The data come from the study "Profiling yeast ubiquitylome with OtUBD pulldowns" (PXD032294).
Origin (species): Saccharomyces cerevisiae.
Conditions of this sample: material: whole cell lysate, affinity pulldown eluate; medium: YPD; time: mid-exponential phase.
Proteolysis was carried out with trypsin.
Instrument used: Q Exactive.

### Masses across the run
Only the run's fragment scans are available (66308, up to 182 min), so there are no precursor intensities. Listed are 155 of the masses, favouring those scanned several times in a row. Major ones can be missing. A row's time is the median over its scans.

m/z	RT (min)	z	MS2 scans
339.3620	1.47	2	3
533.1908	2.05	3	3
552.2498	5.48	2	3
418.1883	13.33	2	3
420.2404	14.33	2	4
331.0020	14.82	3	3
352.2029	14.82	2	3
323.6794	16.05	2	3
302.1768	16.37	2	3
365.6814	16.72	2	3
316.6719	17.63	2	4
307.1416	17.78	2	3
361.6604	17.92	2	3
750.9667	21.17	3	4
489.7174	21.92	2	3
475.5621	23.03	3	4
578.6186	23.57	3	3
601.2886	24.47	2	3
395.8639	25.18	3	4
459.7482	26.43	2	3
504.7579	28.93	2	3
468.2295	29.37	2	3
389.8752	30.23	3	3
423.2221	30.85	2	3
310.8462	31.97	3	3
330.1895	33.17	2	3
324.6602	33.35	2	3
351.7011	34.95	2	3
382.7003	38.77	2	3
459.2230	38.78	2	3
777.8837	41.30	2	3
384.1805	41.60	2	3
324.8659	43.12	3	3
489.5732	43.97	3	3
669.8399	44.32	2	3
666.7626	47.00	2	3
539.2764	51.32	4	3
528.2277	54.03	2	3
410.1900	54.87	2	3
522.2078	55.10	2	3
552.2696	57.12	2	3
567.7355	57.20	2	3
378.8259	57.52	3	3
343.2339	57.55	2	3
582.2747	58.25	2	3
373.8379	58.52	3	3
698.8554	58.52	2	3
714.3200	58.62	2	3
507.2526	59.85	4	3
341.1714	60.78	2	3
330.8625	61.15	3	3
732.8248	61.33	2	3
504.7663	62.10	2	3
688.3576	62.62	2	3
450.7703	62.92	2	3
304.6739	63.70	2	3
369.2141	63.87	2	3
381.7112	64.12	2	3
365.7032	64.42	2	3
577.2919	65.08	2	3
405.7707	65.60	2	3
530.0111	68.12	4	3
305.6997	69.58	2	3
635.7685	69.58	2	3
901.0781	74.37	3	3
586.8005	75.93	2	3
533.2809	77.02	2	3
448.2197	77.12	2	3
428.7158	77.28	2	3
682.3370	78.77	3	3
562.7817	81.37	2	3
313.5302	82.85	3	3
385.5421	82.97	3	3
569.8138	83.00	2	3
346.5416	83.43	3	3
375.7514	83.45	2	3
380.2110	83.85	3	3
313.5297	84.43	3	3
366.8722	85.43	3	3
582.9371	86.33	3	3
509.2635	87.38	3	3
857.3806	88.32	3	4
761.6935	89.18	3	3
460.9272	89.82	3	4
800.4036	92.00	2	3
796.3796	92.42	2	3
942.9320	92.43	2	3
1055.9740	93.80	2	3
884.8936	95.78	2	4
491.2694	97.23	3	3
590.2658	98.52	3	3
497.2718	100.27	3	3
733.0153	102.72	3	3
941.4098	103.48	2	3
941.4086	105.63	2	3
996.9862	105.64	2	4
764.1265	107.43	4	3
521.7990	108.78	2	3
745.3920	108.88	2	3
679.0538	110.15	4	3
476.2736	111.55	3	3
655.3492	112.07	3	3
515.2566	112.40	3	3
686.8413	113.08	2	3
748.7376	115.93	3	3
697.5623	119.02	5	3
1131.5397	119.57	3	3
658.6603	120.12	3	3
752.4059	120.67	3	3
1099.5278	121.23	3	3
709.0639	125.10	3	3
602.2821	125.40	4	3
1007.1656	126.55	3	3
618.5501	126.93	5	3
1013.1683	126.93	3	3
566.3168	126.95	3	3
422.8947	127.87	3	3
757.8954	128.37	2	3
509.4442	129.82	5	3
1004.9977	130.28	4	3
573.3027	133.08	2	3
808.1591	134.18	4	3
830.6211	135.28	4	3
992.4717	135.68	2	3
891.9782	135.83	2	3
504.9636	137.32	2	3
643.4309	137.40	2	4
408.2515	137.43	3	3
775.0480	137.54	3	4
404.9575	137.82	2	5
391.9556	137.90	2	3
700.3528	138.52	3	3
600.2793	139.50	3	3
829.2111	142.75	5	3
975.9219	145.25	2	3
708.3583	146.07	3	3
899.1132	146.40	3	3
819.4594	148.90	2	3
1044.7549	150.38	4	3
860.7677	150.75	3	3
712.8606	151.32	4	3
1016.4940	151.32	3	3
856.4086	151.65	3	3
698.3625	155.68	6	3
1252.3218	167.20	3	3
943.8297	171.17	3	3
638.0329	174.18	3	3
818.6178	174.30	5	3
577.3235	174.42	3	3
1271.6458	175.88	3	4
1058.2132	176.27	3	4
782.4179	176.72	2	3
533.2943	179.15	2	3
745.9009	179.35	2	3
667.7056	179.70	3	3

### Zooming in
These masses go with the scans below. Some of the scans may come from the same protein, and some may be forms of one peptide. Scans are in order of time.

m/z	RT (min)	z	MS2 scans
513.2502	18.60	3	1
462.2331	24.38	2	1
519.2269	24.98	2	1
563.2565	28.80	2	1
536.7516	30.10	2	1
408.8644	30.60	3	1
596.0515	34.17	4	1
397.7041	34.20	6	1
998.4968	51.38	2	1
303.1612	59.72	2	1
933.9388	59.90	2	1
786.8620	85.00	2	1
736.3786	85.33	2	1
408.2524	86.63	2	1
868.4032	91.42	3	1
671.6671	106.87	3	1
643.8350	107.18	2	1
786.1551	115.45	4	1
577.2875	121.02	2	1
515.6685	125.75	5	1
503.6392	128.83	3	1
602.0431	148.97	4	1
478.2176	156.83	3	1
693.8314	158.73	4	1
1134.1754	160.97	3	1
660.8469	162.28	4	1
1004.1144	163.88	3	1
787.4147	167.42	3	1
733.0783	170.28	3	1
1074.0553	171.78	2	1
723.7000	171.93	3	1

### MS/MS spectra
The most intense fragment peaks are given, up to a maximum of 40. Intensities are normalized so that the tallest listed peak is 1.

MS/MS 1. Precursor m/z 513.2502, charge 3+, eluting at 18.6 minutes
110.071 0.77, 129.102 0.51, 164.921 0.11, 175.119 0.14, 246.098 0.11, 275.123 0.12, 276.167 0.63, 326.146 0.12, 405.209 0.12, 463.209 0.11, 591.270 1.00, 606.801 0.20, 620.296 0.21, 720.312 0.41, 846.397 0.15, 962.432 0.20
Fragment ions: 175.12 y1, 276.17 y2, 405.21 y3, 591.27 y5, 720.31 y6, 606.80 y10²⁺, 326.15 b3, 463.21 b4, 275.12 int HH, 110.07 imm(H)
Call: TSHHLNKEGEETR
ID confidence: 99%
Alternative assignments: n/a

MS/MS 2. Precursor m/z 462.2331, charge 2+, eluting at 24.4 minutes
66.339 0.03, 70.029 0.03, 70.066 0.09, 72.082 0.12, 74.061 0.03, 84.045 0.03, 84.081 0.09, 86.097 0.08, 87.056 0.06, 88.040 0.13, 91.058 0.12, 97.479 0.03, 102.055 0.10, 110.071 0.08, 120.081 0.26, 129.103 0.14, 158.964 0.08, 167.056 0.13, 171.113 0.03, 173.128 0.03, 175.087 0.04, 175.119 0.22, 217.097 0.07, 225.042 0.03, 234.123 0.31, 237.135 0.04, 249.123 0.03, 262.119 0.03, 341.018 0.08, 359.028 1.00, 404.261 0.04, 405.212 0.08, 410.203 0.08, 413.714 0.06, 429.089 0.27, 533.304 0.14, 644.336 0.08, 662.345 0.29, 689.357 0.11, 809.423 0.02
Fragment ions: 175.12 y1, 404.26 y3, 533.30 y4, 662.35 y5, 809.42 y6, 405.21 y6²⁺, 262.12 b2, 644.34 y5-H2O, 87.06 a1, 234.12 a2, 74.06 imm(T), 84.05 imm(E-H2O), 84.08 imm(K-NH3), 102.06 imm(E), 120.08 imm(F)
Call: NFEETKR
ID confidence: 99%
Alternative assignments: n/a

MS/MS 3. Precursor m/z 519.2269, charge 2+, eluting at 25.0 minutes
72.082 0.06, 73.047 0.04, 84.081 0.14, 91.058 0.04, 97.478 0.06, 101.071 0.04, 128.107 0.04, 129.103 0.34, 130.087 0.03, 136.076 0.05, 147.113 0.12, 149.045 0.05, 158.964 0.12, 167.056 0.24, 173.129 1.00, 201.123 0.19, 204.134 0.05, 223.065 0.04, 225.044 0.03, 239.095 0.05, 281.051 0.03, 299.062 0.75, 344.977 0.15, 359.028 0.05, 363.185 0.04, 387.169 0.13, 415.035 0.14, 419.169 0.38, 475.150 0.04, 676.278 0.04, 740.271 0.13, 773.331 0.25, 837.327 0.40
Fragment ions: 147.11 y1, 363.19 y3, 740.27 y6, 837.33 y7, 419.17 y7²⁺, 201.12 b2, 129.10 y1-H2O, 130.09 y1-NH3, 676.28 y6-CH4SO, 773.33 y7-CH4SO, 387.17 y7-CH4SO²⁺, 173.13 a2, 475.15 int PDM[Oxidation]D, 72.08 imm(V), 84.08 imm(K-NH3)
Call: TVPDM[Oxidation]DSEK
ID confidence: 70%
Alternative assignments: none of these, probability 30%

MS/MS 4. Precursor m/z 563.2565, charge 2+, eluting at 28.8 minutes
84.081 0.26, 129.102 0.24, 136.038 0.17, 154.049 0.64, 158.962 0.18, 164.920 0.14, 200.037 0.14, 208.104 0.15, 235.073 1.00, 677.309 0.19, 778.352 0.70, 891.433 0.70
Fragment ions: 677.31 y6, 778.35 y7, 891.43 y8, 235.07 b2, 129.10 y1-H2O, 84.08 imm(K-NH3)
Call: SM[Oxidation]ITSEGEQK
ID confidence: 90%
Alternative assignments: n/a

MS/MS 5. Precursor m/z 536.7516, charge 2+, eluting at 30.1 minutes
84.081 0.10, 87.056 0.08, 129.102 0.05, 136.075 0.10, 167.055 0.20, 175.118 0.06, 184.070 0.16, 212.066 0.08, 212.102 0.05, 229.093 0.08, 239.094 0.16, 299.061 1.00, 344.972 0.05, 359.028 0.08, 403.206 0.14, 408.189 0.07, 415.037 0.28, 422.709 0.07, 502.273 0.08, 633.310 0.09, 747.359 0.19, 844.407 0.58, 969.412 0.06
Fragment ions: 175.12 y1, 403.21 y3, 502.27 y4, 633.31 y5, 747.36 y6, 844.41 y7, 422.71 y7²⁺, 229.09 b2, 212.07 b2-NH3, 87.06 a1
Call: NNPNMVNNR
ID confidence: 99%
Alternative assignments: n/a

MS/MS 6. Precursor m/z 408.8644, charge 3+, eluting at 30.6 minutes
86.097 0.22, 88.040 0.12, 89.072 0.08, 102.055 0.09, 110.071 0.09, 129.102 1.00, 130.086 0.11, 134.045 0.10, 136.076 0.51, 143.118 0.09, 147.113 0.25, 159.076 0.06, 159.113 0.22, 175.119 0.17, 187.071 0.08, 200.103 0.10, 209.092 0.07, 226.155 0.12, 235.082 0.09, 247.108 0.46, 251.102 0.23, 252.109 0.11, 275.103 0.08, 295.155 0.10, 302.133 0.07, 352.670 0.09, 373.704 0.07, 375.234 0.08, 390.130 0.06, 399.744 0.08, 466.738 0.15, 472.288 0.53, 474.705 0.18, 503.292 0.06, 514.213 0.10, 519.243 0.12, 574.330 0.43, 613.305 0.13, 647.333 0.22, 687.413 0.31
Fragment ions: 147.11 y1, 519.24 y4, 647.33 y5, 373.70 y6²⁺, 466.74 y8²⁺, 129.10 y1-H2O, 130.09 y1-NH3, 275.10 b2-H2O, 390.13 b3-H2O, 102.06 a1, 88.04 imm(D), 136.08 imm(Y)
Call: EYDAVKENEK
ID confidence: 99%
Alternative assignments: n/a
Likely interfering peptide: KLAQSIR, charge 2, m/z 408.26; its peaks: 175.12 y1, 375.23 y3, 503.29 y4, 574.33 y5, 687.41 y6

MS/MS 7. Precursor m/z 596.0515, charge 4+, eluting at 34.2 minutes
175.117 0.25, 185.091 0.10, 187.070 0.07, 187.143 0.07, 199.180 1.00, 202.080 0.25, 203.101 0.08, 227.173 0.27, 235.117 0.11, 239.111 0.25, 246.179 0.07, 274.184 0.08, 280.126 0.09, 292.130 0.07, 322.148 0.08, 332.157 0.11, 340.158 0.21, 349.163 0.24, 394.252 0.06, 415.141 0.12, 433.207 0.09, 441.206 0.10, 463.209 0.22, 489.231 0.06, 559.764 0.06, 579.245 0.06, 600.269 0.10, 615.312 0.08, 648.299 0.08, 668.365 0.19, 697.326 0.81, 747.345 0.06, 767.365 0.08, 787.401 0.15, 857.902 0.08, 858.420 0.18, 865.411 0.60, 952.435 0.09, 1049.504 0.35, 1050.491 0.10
Fragment ions: 463.21 y4, 600.27 y5, 697.33 y6, 349.16 y6²⁺, 865.41 y8, 433.21 y8²⁺, 952.44 y9, 1049.50 y10, 857.90 y16²⁺, 227.17 b2, 340.16 y6-H2O²⁺, 199.18 a2, 185.09 int PS, 202.08 int SN, 203.10 int TT, 235.12 int PH, 239.11 int TH, 322.15 int PHS, 441.21 int TTHT
Call: IITTHTPHSSKEPSPAPHSNDK
ID confidence: 90%
Alternative assignments: n/a

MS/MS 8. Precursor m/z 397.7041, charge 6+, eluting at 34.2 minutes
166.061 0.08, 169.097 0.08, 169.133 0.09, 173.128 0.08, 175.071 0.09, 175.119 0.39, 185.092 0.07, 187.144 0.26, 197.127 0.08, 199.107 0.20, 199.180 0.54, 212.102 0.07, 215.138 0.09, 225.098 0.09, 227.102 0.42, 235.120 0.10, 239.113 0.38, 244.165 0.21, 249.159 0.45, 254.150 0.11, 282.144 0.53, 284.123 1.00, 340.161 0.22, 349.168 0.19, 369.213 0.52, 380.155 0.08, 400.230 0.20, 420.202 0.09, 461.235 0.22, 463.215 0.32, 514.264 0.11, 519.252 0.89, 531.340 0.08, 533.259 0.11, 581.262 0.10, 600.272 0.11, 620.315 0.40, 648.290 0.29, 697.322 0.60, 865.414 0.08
The same neutral mass as scan 7, in a different charge state and at about the same time. Recurring here: scan 7's y4, y5, y6, y6²⁺ and y8.
Fragment ions: 463.22 y4, 600.27 y5, 697.32 y6, 349.17 y6²⁺, 865.41 y8, 340.16 y6-H2O²⁺, 581.26 y11-NH3²⁺, 199.18 a2, 282.14 int PSP
Call: IITTHTPHSSKEPSPAPHSNDK
ID confidence: 60%
Alternative assignments: none of these, probability 40%

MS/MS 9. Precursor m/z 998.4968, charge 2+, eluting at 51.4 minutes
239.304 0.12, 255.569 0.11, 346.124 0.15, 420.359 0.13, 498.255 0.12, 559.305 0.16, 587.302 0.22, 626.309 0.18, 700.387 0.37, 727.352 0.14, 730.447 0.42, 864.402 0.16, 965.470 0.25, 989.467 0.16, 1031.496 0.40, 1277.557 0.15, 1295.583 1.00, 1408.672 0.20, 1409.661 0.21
Fragment ions: 498.26 y4, 626.31 y6, 727.35 y7, 965.47 y9, 1295.58 y12, 1408.67 y13, 587.30 b5, 700.39 b6, 1277.56 y12-H2O, 1409.66 b13-NH3, 559.31 a5, 989.47 precursor-NH3²⁺, 346.12 int SEE
Call: KSEELISQDTHTGASTYK isolated at M+1
ID confidence: 90%
Alternative assignments: n/a

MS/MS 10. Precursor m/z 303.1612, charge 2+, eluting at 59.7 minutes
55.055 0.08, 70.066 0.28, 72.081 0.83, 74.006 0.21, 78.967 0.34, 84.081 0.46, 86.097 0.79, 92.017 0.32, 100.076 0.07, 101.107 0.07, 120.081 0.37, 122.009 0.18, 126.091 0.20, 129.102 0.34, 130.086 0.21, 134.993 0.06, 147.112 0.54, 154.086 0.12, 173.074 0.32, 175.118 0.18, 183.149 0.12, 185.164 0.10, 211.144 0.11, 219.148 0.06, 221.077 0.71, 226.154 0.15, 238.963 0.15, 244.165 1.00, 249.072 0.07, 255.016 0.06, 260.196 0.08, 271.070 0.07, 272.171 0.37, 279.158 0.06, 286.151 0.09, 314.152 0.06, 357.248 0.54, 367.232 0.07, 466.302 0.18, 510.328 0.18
Fragment ions: nothing assigned
Call: unknown

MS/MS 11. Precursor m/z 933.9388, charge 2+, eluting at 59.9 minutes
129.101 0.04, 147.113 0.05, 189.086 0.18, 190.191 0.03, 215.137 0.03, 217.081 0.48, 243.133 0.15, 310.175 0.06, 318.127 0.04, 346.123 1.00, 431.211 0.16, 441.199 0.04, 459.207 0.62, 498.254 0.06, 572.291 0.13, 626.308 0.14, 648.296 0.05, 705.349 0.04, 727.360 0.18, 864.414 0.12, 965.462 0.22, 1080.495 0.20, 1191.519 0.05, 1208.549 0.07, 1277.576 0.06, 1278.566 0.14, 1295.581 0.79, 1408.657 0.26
Fragment ions: 147.11 y1, 310.18 y2, 498.25 y4, 626.31 y6, 727.36 y7, 864.41 y8, 965.46 y9, 1080.50 y10, 1208.55 y11, 1295.58 y12, 648.30 y12²⁺, 1408.66 y13, 217.08 b2, 346.12 b3, 459.21 b4, 572.29 b5, 129.10 y1-H2O, 1191.52 y11-NH3, 1277.58 y12-H2O, 441.20 b4-H2O, 189.09 a2, 318.13 a3, 431.21 a4, 215.14 int EL-CO, 243.13 int EL
Call: SEELISQDTHTGASTYK
ID confidence: 99%
Alternative assignments: n/a

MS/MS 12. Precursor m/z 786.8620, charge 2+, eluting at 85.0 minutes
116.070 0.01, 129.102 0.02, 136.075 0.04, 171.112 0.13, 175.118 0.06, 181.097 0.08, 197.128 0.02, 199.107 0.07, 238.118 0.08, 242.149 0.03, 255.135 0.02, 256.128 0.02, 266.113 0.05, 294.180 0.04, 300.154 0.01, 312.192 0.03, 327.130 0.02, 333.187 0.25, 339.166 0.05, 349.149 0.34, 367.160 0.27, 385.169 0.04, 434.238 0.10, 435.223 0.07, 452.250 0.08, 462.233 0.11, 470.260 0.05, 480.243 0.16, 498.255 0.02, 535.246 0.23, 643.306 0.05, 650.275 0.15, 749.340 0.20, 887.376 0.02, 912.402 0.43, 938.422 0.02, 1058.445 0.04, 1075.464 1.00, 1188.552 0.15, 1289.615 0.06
Fragment ions: 175.12 y1, 333.19 y3, 535.25 y5, 650.28 y6, 749.34 y7, 912.40 y8, 1075.46 y9, 1188.55 y10, 385.17 b4, 498.26 b5, 1058.45 y9-NH3, 266.11 b3-H2O, 367.16 b4-H2O, 480.24 b5-H2O, 643.31 b6-H2O, 256.13 a3, 470.26 a5, 171.11 int PT-CO, 181.10 int PT-H2O, 199.11 int PT, 294.18 int PTI-H2O, 312.19 int PTI, 136.08 imm(Y)
Call: EGPTIYYVDSDGTR
ID confidence: 99%
Alternative assignments: n/a

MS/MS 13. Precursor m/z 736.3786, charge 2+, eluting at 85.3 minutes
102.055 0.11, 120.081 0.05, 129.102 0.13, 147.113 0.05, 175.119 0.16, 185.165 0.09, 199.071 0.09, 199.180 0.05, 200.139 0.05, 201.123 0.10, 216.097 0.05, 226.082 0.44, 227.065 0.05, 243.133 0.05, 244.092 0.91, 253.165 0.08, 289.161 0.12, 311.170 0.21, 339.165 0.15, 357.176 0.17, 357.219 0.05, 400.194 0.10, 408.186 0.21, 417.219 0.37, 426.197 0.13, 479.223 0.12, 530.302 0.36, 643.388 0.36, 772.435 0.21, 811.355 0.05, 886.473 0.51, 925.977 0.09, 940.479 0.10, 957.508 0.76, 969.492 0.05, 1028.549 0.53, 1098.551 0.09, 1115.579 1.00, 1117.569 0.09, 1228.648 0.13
Fragment ions: 175.12 y1, 289.16 y2, 417.22 y3, 530.30 y4, 643.39 y5, 772.44 y6, 886.47 y7, 957.51 y8, 1028.55 y9, 1115.58 y10, 244.09 b2, 357.18 b3, 400.19 y3-NH3, 940.48 y8-NH3, 1098.55 y10-NH3, 226.08 b2-H2O, 227.07 b2-NH3, 339.17 b3-H2O, 426.20 b4-H2O, 811.36 b8-H2O, 102.06 a1, 216.10 a2, 201.12 int IS, 243.13 int EL
Call: ENISAANELIQNR
ID confidence: 99%
Alternative assignments: n/a

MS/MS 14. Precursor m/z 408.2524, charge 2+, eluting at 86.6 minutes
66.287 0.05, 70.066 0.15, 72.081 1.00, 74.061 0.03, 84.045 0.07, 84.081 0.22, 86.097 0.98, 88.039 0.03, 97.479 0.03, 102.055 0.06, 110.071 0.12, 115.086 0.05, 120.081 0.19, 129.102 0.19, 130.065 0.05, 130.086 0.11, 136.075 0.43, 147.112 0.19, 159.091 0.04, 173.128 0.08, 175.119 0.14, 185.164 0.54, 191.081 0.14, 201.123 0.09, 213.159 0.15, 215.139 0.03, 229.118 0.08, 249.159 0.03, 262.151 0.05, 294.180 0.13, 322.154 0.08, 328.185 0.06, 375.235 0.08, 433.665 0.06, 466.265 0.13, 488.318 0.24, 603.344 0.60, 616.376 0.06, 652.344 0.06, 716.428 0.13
Fragment ions: 175.12 y1, 262.15 y2, 375.24 y3, 488.32 y4, 603.34 y5, 716.43 y6, 213.16 b2, 328.19 b3, 185.16 a2, 173.13 int IS-CO, 201.12 int IS, 229.12 int LD, 72.08 imm(V), 86.10 imm(L/I), 88.04 imm(D)
Call: VLDLISR
ID confidence: 99%
Alternative assignments: n/a

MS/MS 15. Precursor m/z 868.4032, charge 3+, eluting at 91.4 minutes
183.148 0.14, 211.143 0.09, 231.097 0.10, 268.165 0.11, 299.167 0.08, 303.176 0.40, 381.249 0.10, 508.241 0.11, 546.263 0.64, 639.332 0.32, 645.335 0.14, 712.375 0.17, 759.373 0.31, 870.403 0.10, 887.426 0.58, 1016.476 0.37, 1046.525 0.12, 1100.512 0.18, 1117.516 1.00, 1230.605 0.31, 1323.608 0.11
Fragment ions: 303.18 y2, 546.26 y4, 645.34 y5, 759.37 y6, 887.43 y7, 1016.48 y8, 1117.52 y9, 1230.61 y10, 639.33 b6, 870.40 y7-NH3, 1100.51 y9-NH3, 508.24 b5-H2O, 231.10 a2, 183.15 int PI-CO, 211.14 int PI, 268.17 int PIG, 381.25 int PIGI
Call: EEPIGISGDEDTQITEQNVNEQR isolated at M+2
ID confidence: 90%
Alternative assignments: n/a

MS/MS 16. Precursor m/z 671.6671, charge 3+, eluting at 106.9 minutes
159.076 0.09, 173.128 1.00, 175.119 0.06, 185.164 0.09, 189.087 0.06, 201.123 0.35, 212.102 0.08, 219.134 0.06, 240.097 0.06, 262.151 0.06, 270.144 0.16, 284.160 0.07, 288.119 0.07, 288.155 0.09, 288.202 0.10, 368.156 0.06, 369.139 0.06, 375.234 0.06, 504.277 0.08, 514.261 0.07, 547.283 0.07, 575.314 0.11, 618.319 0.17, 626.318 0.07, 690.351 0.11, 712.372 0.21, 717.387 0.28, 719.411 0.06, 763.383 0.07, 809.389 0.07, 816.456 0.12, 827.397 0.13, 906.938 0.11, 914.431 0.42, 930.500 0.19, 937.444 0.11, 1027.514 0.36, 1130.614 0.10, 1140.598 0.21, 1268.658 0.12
Fragment ions: 175.12 y1, 262.15 y2, 375.23 y3, 504.28 y4, 575.31 y5, 712.37 y6, 827.40 y7, 914.43 y8, 1027.51 y9, 514.26 y9²⁺, 1140.60 y10, 1268.66 y11, 763.38 y13²⁺, 906.94 y16²⁺, 201.12 b2, 288.16 b3, 809.39 y7-H2O, 626.32 y11-NH3²⁺, 690.35 y12-NH3²⁺, 270.14 b3-H2O, 173.13 a2, 159.08 int SA, 288.12 int SAE
Call: SLSAEEQQLLSDHAELSR
ID confidence: 99%
Alternative assignments: n/a

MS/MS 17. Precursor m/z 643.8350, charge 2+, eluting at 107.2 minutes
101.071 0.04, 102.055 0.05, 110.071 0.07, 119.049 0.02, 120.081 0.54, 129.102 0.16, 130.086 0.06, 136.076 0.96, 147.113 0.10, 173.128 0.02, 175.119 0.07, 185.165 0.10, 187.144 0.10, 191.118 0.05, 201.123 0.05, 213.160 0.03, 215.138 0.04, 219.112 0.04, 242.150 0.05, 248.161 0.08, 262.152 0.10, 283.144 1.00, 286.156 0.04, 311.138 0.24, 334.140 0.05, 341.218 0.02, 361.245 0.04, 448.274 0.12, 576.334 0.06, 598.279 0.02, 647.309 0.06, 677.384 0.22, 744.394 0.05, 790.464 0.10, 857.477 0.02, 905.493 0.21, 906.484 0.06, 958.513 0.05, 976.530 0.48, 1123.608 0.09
Fragment ions: 147.11 y1, 248.16 y2, 361.25 y3, 448.27 y4, 576.33 y5, 677.38 y6, 790.46 y7, 905.49 y8, 976.53 y9, 1123.61 y10, 311.14 b2, 129.10 y1-H2O, 130.09 y1-NH3, 958.51 y9-H2O, 283.14 a2, 173.13 int SI-CO, 187.14 int LT-CO, 191.12 int FA-CO, 201.12 int SI, 215.14 int LT, 219.11 int FA, 334.14 int FAD, 101.07 imm(Q), 120.08 imm(F), 136.08 imm(Y)
Call: YFADLTQSITK
ID confidence: 99%
Alternative assignments: n/a

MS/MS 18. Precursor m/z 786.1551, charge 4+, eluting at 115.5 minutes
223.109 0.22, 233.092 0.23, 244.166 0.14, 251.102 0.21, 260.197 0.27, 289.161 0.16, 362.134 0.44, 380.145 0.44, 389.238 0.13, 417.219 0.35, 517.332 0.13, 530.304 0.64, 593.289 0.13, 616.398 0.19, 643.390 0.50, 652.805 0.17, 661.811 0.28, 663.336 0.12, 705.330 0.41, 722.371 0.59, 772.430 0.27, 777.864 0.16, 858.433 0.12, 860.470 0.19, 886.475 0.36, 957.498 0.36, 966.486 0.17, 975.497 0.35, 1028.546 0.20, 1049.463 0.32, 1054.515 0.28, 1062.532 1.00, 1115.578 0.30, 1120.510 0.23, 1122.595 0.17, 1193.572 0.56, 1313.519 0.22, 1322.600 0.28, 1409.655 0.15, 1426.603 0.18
Fragment ions: 289.16 y2, 417.22 y3, 530.30 y4, 643.39 y5, 772.43 y6, 886.48 y7, 1028.55 y9, 1115.58 y10
Call: EAQKLEHDYSILNKENISAANELIQNR isolated at M+1
ID confidence: 85%
Alternative assignments: none of these, probability 15%

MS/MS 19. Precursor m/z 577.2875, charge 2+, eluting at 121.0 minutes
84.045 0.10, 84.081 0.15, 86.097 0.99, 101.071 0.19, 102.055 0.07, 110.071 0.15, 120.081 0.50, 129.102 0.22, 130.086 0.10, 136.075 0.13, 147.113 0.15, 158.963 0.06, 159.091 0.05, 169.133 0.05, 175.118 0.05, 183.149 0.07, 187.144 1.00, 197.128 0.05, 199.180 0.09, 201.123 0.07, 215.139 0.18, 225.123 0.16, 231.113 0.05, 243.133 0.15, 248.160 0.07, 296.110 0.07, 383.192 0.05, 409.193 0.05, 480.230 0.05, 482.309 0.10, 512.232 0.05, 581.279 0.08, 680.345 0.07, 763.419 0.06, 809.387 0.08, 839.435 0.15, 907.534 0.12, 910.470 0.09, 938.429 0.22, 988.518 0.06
Fragment ions: 147.11 y1, 296.11 y2, 409.19 y3, 480.23 y4, 581.28 y5, 680.35 y6, 809.39 y7, 938.43 y8, 215.14 b2, 129.10 y1-H2O, 130.09 y1-NH3, 197.13 b2-H2O, 187.14 a2, 201.12 int VT, 225.12 int IE-H2O, 243.13 int IE, 84.05 imm(E-H2O), 84.08 imm(K-NH3), 86.10 imm(L/I), 102.06 imm(E)
Call: TIEEVTALC[Methylthio]K isolated at M+1
ID confidence: 99%
Alternative assignments: n/a

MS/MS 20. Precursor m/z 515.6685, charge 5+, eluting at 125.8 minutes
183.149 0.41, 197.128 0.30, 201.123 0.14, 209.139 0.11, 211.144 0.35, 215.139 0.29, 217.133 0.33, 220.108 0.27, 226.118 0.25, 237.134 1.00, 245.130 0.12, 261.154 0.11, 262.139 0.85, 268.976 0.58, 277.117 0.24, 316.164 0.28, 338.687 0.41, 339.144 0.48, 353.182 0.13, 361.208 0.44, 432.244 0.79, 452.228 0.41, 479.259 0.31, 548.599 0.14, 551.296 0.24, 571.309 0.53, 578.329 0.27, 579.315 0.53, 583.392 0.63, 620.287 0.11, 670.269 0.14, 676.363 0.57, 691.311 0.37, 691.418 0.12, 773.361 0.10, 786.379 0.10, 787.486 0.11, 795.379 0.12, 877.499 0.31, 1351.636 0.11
Fragment ions: 262.14 y2, 361.21 y3, 432.24 y4, 579.32 y5, 676.36 y6, 338.69 y6²⁺, 237.13 b2, 1351.64 b11, 795.38 b13²⁺, 786.38 b13-H2O²⁺, 209.14 a2, 316.16 int PFA
Call: VHYLNPDHEFVHTPLVPFAVDK
ID confidence: 90%
Alternative assignments: n/a

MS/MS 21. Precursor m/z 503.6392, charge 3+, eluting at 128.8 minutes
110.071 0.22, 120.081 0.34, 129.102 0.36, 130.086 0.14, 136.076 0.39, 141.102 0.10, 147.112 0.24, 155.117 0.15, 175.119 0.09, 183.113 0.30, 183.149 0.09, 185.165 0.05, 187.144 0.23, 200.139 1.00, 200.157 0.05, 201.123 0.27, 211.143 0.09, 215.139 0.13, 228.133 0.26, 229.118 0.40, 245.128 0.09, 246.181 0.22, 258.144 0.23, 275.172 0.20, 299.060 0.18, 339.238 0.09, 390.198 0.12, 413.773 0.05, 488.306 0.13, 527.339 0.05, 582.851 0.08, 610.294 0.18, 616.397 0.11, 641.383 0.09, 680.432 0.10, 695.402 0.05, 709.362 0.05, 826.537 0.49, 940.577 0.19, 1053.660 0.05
Fragment ions: 147.11 y1, 246.18 y2, 488.31 y4, 616.40 y5, 826.54 y7, 413.77 y7²⁺, 940.58 y8, 1053.66 y9, 527.34 y9²⁺, 641.38 y11²⁺, 228.13 b2, 129.10 y1-H2O, 130.09 y1-NH3, 582.85 y10-H2O²⁺, 200.14 a2, 183.15 int PL-CO, 201.12 int VE-CO, 211.14 int PL, 229.12 int VE, 339.24 int PLK, 680.43 int PLKLEV
Call: NLVEINPLKLEVK
ID confidence: 99%
Alternative assignments: n/a

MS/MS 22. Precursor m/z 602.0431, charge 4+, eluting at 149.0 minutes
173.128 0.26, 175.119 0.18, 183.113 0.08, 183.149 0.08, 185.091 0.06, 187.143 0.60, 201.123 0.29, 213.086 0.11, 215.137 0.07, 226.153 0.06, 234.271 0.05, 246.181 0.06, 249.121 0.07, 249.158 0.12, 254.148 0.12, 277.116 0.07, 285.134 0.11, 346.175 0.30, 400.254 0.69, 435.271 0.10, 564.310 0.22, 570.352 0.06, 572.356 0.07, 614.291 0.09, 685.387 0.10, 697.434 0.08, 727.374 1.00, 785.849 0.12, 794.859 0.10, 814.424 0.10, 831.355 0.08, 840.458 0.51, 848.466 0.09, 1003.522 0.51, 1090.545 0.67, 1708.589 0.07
Fragment ions: 246.18 y2, 400.25 y4, 570.35 y6, 685.39 y7, 814.42 y8, 285.13 b2, 614.29 b5
Call: FHTDIKPDEC[Methylthio]IVFEDGIPGVK
ID confidence: 90%
Alternative assignments: n/a

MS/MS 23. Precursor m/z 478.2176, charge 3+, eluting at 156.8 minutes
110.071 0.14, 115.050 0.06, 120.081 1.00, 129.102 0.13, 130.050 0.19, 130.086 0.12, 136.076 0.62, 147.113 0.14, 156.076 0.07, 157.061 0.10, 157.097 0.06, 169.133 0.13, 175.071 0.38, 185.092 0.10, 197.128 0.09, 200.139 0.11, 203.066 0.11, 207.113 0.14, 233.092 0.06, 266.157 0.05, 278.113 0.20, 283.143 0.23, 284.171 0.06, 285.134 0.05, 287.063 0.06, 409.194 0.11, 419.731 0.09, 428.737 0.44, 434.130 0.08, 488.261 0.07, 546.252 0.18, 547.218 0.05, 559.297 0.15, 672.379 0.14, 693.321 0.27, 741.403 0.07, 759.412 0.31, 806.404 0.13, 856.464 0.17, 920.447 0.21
Fragment ions: 147.11 y1, 409.19 y3, 546.25 y4, 693.32 y5, 806.40 y6, 920.45 y7, 203.07 b2, 129.10 y1-H2O, 130.09 y1-NH3, 175.07 a2, 278.11 int YN, 285.13 int FH, 287.06 int HC[Methylthio], 434.13 int FHC[Methylthio], 547.22 int IFHC[Methylthio], 110.07 imm(H), 120.08 imm(F), 136.08 imm(Y)
Call: DSFYNIFHC[Methylthio]LK
ID confidence: 99%
Alternative assignments: n/a

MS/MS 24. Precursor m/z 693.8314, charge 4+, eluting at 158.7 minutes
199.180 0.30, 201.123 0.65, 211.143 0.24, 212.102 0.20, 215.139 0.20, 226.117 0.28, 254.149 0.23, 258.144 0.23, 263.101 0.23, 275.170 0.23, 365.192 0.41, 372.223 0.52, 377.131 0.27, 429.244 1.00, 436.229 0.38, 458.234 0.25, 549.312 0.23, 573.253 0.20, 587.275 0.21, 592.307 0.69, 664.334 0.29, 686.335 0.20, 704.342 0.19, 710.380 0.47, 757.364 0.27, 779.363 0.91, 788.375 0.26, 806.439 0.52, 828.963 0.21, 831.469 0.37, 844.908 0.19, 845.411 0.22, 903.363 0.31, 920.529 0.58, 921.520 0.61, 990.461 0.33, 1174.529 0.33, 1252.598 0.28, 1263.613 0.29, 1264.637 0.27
Fragment ions: 275.17 y2, 372.22 y3, 429.24 y4, 592.31 y5, 806.44 y7, 365.19 b4, 436.23 b5, 549.31 b6, 664.33 b7, 779.36 b8, 990.46 b10, 1252.60 b12, 788.38 b14²⁺, 844.91 b15²⁺, 258.14 y2-NH3, 212.10 int PN, 215.14 int LT, 226.12 int PQ, 845.41 b15²⁺ isotope
Call: GAVHALDDPNVYHWIC[Methylthio]QLTYGPQK isolated at M+1
ID confidence: 98%
Alternative assignments: n/a

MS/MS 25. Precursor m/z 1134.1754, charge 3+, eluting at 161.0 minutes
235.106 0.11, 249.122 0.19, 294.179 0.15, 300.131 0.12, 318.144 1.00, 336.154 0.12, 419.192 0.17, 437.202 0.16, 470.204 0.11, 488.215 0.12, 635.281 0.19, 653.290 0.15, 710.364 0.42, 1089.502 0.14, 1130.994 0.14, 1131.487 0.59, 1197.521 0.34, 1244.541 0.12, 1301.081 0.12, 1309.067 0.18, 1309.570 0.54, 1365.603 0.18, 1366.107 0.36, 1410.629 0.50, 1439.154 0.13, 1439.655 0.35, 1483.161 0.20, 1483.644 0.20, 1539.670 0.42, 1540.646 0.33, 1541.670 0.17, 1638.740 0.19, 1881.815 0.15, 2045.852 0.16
Fragment ions: 294.18 y2, 710.36 y5, 1197.52 y9, 1410.63 y11, 1539.67 y12, 1638.74 y13, 1881.82 y15, 1130.99 y18²⁺, 1244.54 y20²⁺, 1309.07 y21²⁺, 1365.60 y22²⁺, 1439.15 y23²⁺, 336.15 b3, 437.20 b4, 318.14 b3-H2O, 419.19 b4-H2O, 653.29 b6-H2O, 235.11 int SF, 249.12 int TF, 1309.57 y21²⁺ isotope, 1366.11 y22²⁺ isotope, 1439.66 y23²⁺ isotope
Call: STFTSFLENLSEYNEVENVNEEDREMFK
ID confidence: 99%
Alternative assignments: n/a

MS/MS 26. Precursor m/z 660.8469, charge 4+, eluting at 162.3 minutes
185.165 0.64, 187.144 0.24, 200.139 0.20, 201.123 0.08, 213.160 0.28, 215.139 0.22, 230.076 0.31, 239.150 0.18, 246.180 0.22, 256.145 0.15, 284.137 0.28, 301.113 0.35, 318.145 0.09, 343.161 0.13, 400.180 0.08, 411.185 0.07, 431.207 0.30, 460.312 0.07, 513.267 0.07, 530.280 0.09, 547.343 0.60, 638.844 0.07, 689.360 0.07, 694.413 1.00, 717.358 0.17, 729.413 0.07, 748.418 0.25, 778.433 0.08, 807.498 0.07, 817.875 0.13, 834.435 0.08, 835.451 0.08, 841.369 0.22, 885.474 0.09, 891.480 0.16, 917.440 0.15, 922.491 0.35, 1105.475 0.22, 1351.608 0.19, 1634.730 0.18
Fragment ions: 246.18 y2, 460.31 y4, 547.34 y5, 694.41 y6, 807.50 y7, 200.14 b2, 729.41 b6, 917.44 b16²⁺, 431.21 int PWF
Call: AKPWFVYTPMHGVGFDIFSTIVK
ID confidence: 90%
Alternative assignments: n/a

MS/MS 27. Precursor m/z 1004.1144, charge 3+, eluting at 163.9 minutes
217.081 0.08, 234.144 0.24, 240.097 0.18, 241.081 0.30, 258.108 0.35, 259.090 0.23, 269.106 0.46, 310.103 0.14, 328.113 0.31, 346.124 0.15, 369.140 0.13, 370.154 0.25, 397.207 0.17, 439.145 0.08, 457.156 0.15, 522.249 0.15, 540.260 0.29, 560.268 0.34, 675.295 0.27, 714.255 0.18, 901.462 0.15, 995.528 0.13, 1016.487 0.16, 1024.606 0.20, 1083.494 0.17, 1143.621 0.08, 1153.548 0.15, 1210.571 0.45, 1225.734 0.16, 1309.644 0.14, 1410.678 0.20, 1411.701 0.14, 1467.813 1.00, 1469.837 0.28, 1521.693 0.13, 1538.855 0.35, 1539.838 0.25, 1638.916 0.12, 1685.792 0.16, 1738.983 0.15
Fragment ions: 234.14 y2, 397.21 y3, 560.27 y4, 675.30 y5, 901.46 y7, 1016.49 y8, 1153.55 y9, 1210.57 y10, 1309.64 y11, 1410.68 y12, 1685.79 y14, 1083.49 y18²⁺, 217.08 b2, 346.12 b3, 328.11 b3-H2O, 457.16 b4-H2O, 714.26 b6-H2O
Call: ESEEQELDSFMFQTVGHDLIDYYSK
ID confidence: 99%
Alternative assignments: n/a

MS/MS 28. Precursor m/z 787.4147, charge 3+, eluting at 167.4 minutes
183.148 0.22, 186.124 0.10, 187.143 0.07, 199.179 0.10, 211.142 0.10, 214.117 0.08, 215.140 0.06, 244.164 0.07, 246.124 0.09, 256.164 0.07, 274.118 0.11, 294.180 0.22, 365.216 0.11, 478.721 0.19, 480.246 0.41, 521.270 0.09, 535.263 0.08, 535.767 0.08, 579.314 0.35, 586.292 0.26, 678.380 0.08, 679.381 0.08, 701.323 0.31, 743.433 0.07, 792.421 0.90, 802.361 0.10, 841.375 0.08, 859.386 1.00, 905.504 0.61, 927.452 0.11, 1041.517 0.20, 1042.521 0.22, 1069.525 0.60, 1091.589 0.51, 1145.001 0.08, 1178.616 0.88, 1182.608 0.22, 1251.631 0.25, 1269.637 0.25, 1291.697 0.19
Fragment ions: 294.18 y2, 365.22 y3, 480.25 y4, 579.31 y5, 678.38 y6, 792.42 y7, 905.50 y8, 1091.59 y9, 1178.62 y10, 1291.70 y11, 586.29 b6, 701.32 b7, 802.36 b8, 859.39 b9, 478.72 b10²⁺, 1069.53 b11, 535.26 b11²⁺, 1182.61 b12, 1269.64 b13, 841.38 b9-H2O, 1251.63 b13-H2O, 183.15 int PL-CO, 186.12 int NV-CO, 211.14 int PL, 214.12 int NV, 246.12 int SW-CO, 274.12 int SW, 535.77 b11²⁺ isotope
Call: GRGVTDDTGPLLSWINVVDAFK
ID confidence: 99%
Alternative assignments: n/a

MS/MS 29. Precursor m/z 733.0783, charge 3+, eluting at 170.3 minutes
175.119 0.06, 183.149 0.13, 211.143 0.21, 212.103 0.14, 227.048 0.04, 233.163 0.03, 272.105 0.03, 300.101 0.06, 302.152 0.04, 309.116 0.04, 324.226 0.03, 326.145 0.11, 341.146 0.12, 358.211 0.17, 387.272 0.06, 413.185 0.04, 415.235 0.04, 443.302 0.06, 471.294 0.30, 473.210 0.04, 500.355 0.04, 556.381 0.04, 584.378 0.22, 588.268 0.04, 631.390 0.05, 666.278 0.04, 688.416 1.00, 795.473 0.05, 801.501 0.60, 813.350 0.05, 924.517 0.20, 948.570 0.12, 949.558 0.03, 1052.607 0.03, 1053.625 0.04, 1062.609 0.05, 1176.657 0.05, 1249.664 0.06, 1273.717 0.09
Fragment ions: 175.12 y1, 387.27 y3, 500.36 y4, 631.39 y5, 688.42 y6, 801.50 y7, 948.57 y8, 1062.61 y9, 1176.66 y10, 1273.72 y11, 211.14 b2, 324.23 b3, 471.29 b4, 584.38 b5, 795.47 b7, 924.52 b8, 1249.66 b11, 183.15 a2, 443.30 a4, 556.38 a5, 212.10 int PN, 302.15 int IGM, 326.15 int PNN, 341.15 int PNE, 358.21 int PIF, 415.24 int IGML, 473.21 int PNNF, 666.28 int PNEPNN
Call: IPIFLPNEPNNFIGMLLVR
ID confidence: 99%
Alternative assignments: n/a

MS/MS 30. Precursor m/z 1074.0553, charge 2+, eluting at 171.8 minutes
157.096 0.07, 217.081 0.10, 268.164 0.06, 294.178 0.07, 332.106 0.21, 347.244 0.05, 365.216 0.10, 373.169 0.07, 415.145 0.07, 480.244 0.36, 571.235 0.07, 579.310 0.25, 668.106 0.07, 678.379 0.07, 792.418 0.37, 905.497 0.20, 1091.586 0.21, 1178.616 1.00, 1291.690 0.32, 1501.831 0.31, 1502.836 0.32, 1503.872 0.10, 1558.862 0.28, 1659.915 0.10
Against scan 28, the neutral mass is about 213.13 Da lighter. Shared peaks include scan 28's y4, y5, y6, y7, y8, y9, y10 and y11. Moved by the same mass: that scan's b6 to 373.17 (b4 here).
Fragment ions: 294.18 y2, 365.22 y3, 480.24 y4, 579.31 y5, 678.38 y6, 792.42 y7, 905.50 y8, 1091.59 y9, 1178.62 y10, 1291.69 y11, 1501.83 y13, 1558.86 y14, 1659.92 y15, 157.10 b2, 373.17 b4, 571.24 b6-H2O, 217.08 int TD, 268.16 int GPL, 332.11 int TDD, 1502.84 y13 isotope
Call: GVTDDTGPLLSWINVVDAFK
ID confidence: 99%
Alternative assignments: n/a

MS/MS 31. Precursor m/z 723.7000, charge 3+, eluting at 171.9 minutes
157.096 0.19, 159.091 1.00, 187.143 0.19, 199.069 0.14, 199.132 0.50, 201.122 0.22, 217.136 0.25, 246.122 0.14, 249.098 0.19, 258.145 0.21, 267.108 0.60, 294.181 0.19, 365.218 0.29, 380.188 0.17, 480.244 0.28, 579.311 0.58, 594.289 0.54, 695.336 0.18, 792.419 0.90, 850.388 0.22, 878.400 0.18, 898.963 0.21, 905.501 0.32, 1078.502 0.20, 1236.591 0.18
Against scan 30, this peptide measures about 21.98 Da heavier. Recurring here: scan 30's b2, y2, y3, y4, y5, y7 and y8.
Fragment ions: 294.18 y2, 365.22 y3, 480.24 y4, 579.31 y5, 792.42 y7, 905.50 y8, 898.96 y16²⁺, 157.10 b2, 258.15 b3, 1078.50 b11, 201.12 int VT, 159.09 imm(W)
Call: GVTDDTGPLLSWINVVDAFK + a sodium ion in place of a proton (+21.982 Da) (site open)
ID confidence: 90%
Alternative assignments: n/a

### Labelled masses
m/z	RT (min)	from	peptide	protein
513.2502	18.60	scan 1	TSHHLNKEGEETR	GYP5
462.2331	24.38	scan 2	NFEETKR	GYP5
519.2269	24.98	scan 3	TVPDM[Oxidation]DSEK (uncertain)	DUG1, if the peptide is right
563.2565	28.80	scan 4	SM[Oxidation]ITSEGEQK	NUP60
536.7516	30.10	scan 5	NNPNMVNNR	CAF40
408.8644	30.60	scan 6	EYDAVKENEK	GYP5
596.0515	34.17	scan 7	IITTHTPHSSKEPSPAPHSNDK	MAM3
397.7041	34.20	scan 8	IITTHTPHSSKEPSPAPHSNDK (uncertain)	MAM3, if the peptide is right
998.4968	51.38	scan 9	KSEELISQDTHTGASTYK isolated at M+1	NMD3
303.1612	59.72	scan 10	no label	-
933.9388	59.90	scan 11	SEELISQDTHTGASTYK	NMD3
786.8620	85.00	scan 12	EGPTIYYVDSDGTR	PRE2
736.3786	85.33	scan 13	ENISAANELIQNR	GYP5
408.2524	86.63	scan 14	VLDLISR	MAM3
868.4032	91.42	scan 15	EEPIGISGDEDTQITEQNVNEQR isolated at M+2	GYP5
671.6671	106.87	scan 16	SLSAEEQQLLSDHAELSR	MAM3
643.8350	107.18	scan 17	YFADLTQSITK	YBR242W
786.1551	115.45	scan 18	EAQKLEHDYSILNKENISAANELIQNR isolated at M+1	GYP5
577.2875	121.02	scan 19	TIEEVTALC[Methylthio]K isolated at M+1	PRM15
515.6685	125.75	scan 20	VHYLNPDHEFVHTPLVPFAVDK	PRM15
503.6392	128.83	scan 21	NLVEINPLKLEVK	PRM15
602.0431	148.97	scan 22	FHTDIKPDEC[Methylthio]IVFEDGIPGVK	YKL033W-A
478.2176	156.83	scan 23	DSFYNIFHC[Methylthio]LK	DPH6
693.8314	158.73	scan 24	GAVHALDDPNVYHWIC[Methylthio]QLTYGPQK isolated at M+1	CAF40
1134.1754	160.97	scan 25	STFTSFLENLSEYNEVENVNEEDREMFK	GYP5
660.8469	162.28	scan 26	AKPWFVYTPMHGVGFDIFSTIVK	PRM15
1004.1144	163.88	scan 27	ESEEQELDSFMFQTVGHDLIDYYSK	DPH6
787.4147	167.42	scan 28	GRGVTDDTGPLLSWINVVDAFK	DUG1
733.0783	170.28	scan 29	IPIFLPNEPNNFIGMLLVR	MAM3
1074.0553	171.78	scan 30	GVTDDTGPLLSWINVVDAFK	DUG1
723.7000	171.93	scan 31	GVTDDTGPLLSWINVVDAFK + a sodium ion in place of a proton (+21.982 Da) (site open)	DUG1

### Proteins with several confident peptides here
- Scans 1, 2, 6, 13, 15, 18 and 25: 7 peptides of GTPase-activating protein GYP5 (GYP5, Q12344). These scans cover residues 78-100, 137-146, 331-337, 369-381, 393-420 and 754-780 of its 894 residues.
- Scans 5 and 24: 2 peptides of Protein CAF40 (CAF40, P53829). These scans cover residues 87-119 of its 373 residues.
- Scans 7, 14, 16 and 29: 4 peptides of Protein MAM3 (MAM3, Q12296). These scans cover residues 111-117, 290-308 and 514-553 of its 706 residues. Scan 8 may belong here too.
- Scans 9 and 11: 2 peptides of 60S ribosomal export protein NMD3 (NMD3, P38861). These scans cover residues 224-241 of its 518 residues.
- Scans 19, 20, 21 and 26: 4 peptides of Phosphoribomutase (PRM15, Q03262). These scans cover residues 29-38, 125-146 and 233-268 of its 622 residues.
- Scans 23 and 27: 2 peptides of Diphthine--ammonia ligase (DPH6, Q12429). These scans cover residues 12-22 and 37-61 of its 685 residues.
- Scans 28, 30 and 31: 2 peptides of Cys-Gly metallodipeptidase DUG1 (DUG1, P43616). These scans cover residues 132-153 of its 481 residues. Scan 3 may belong here too.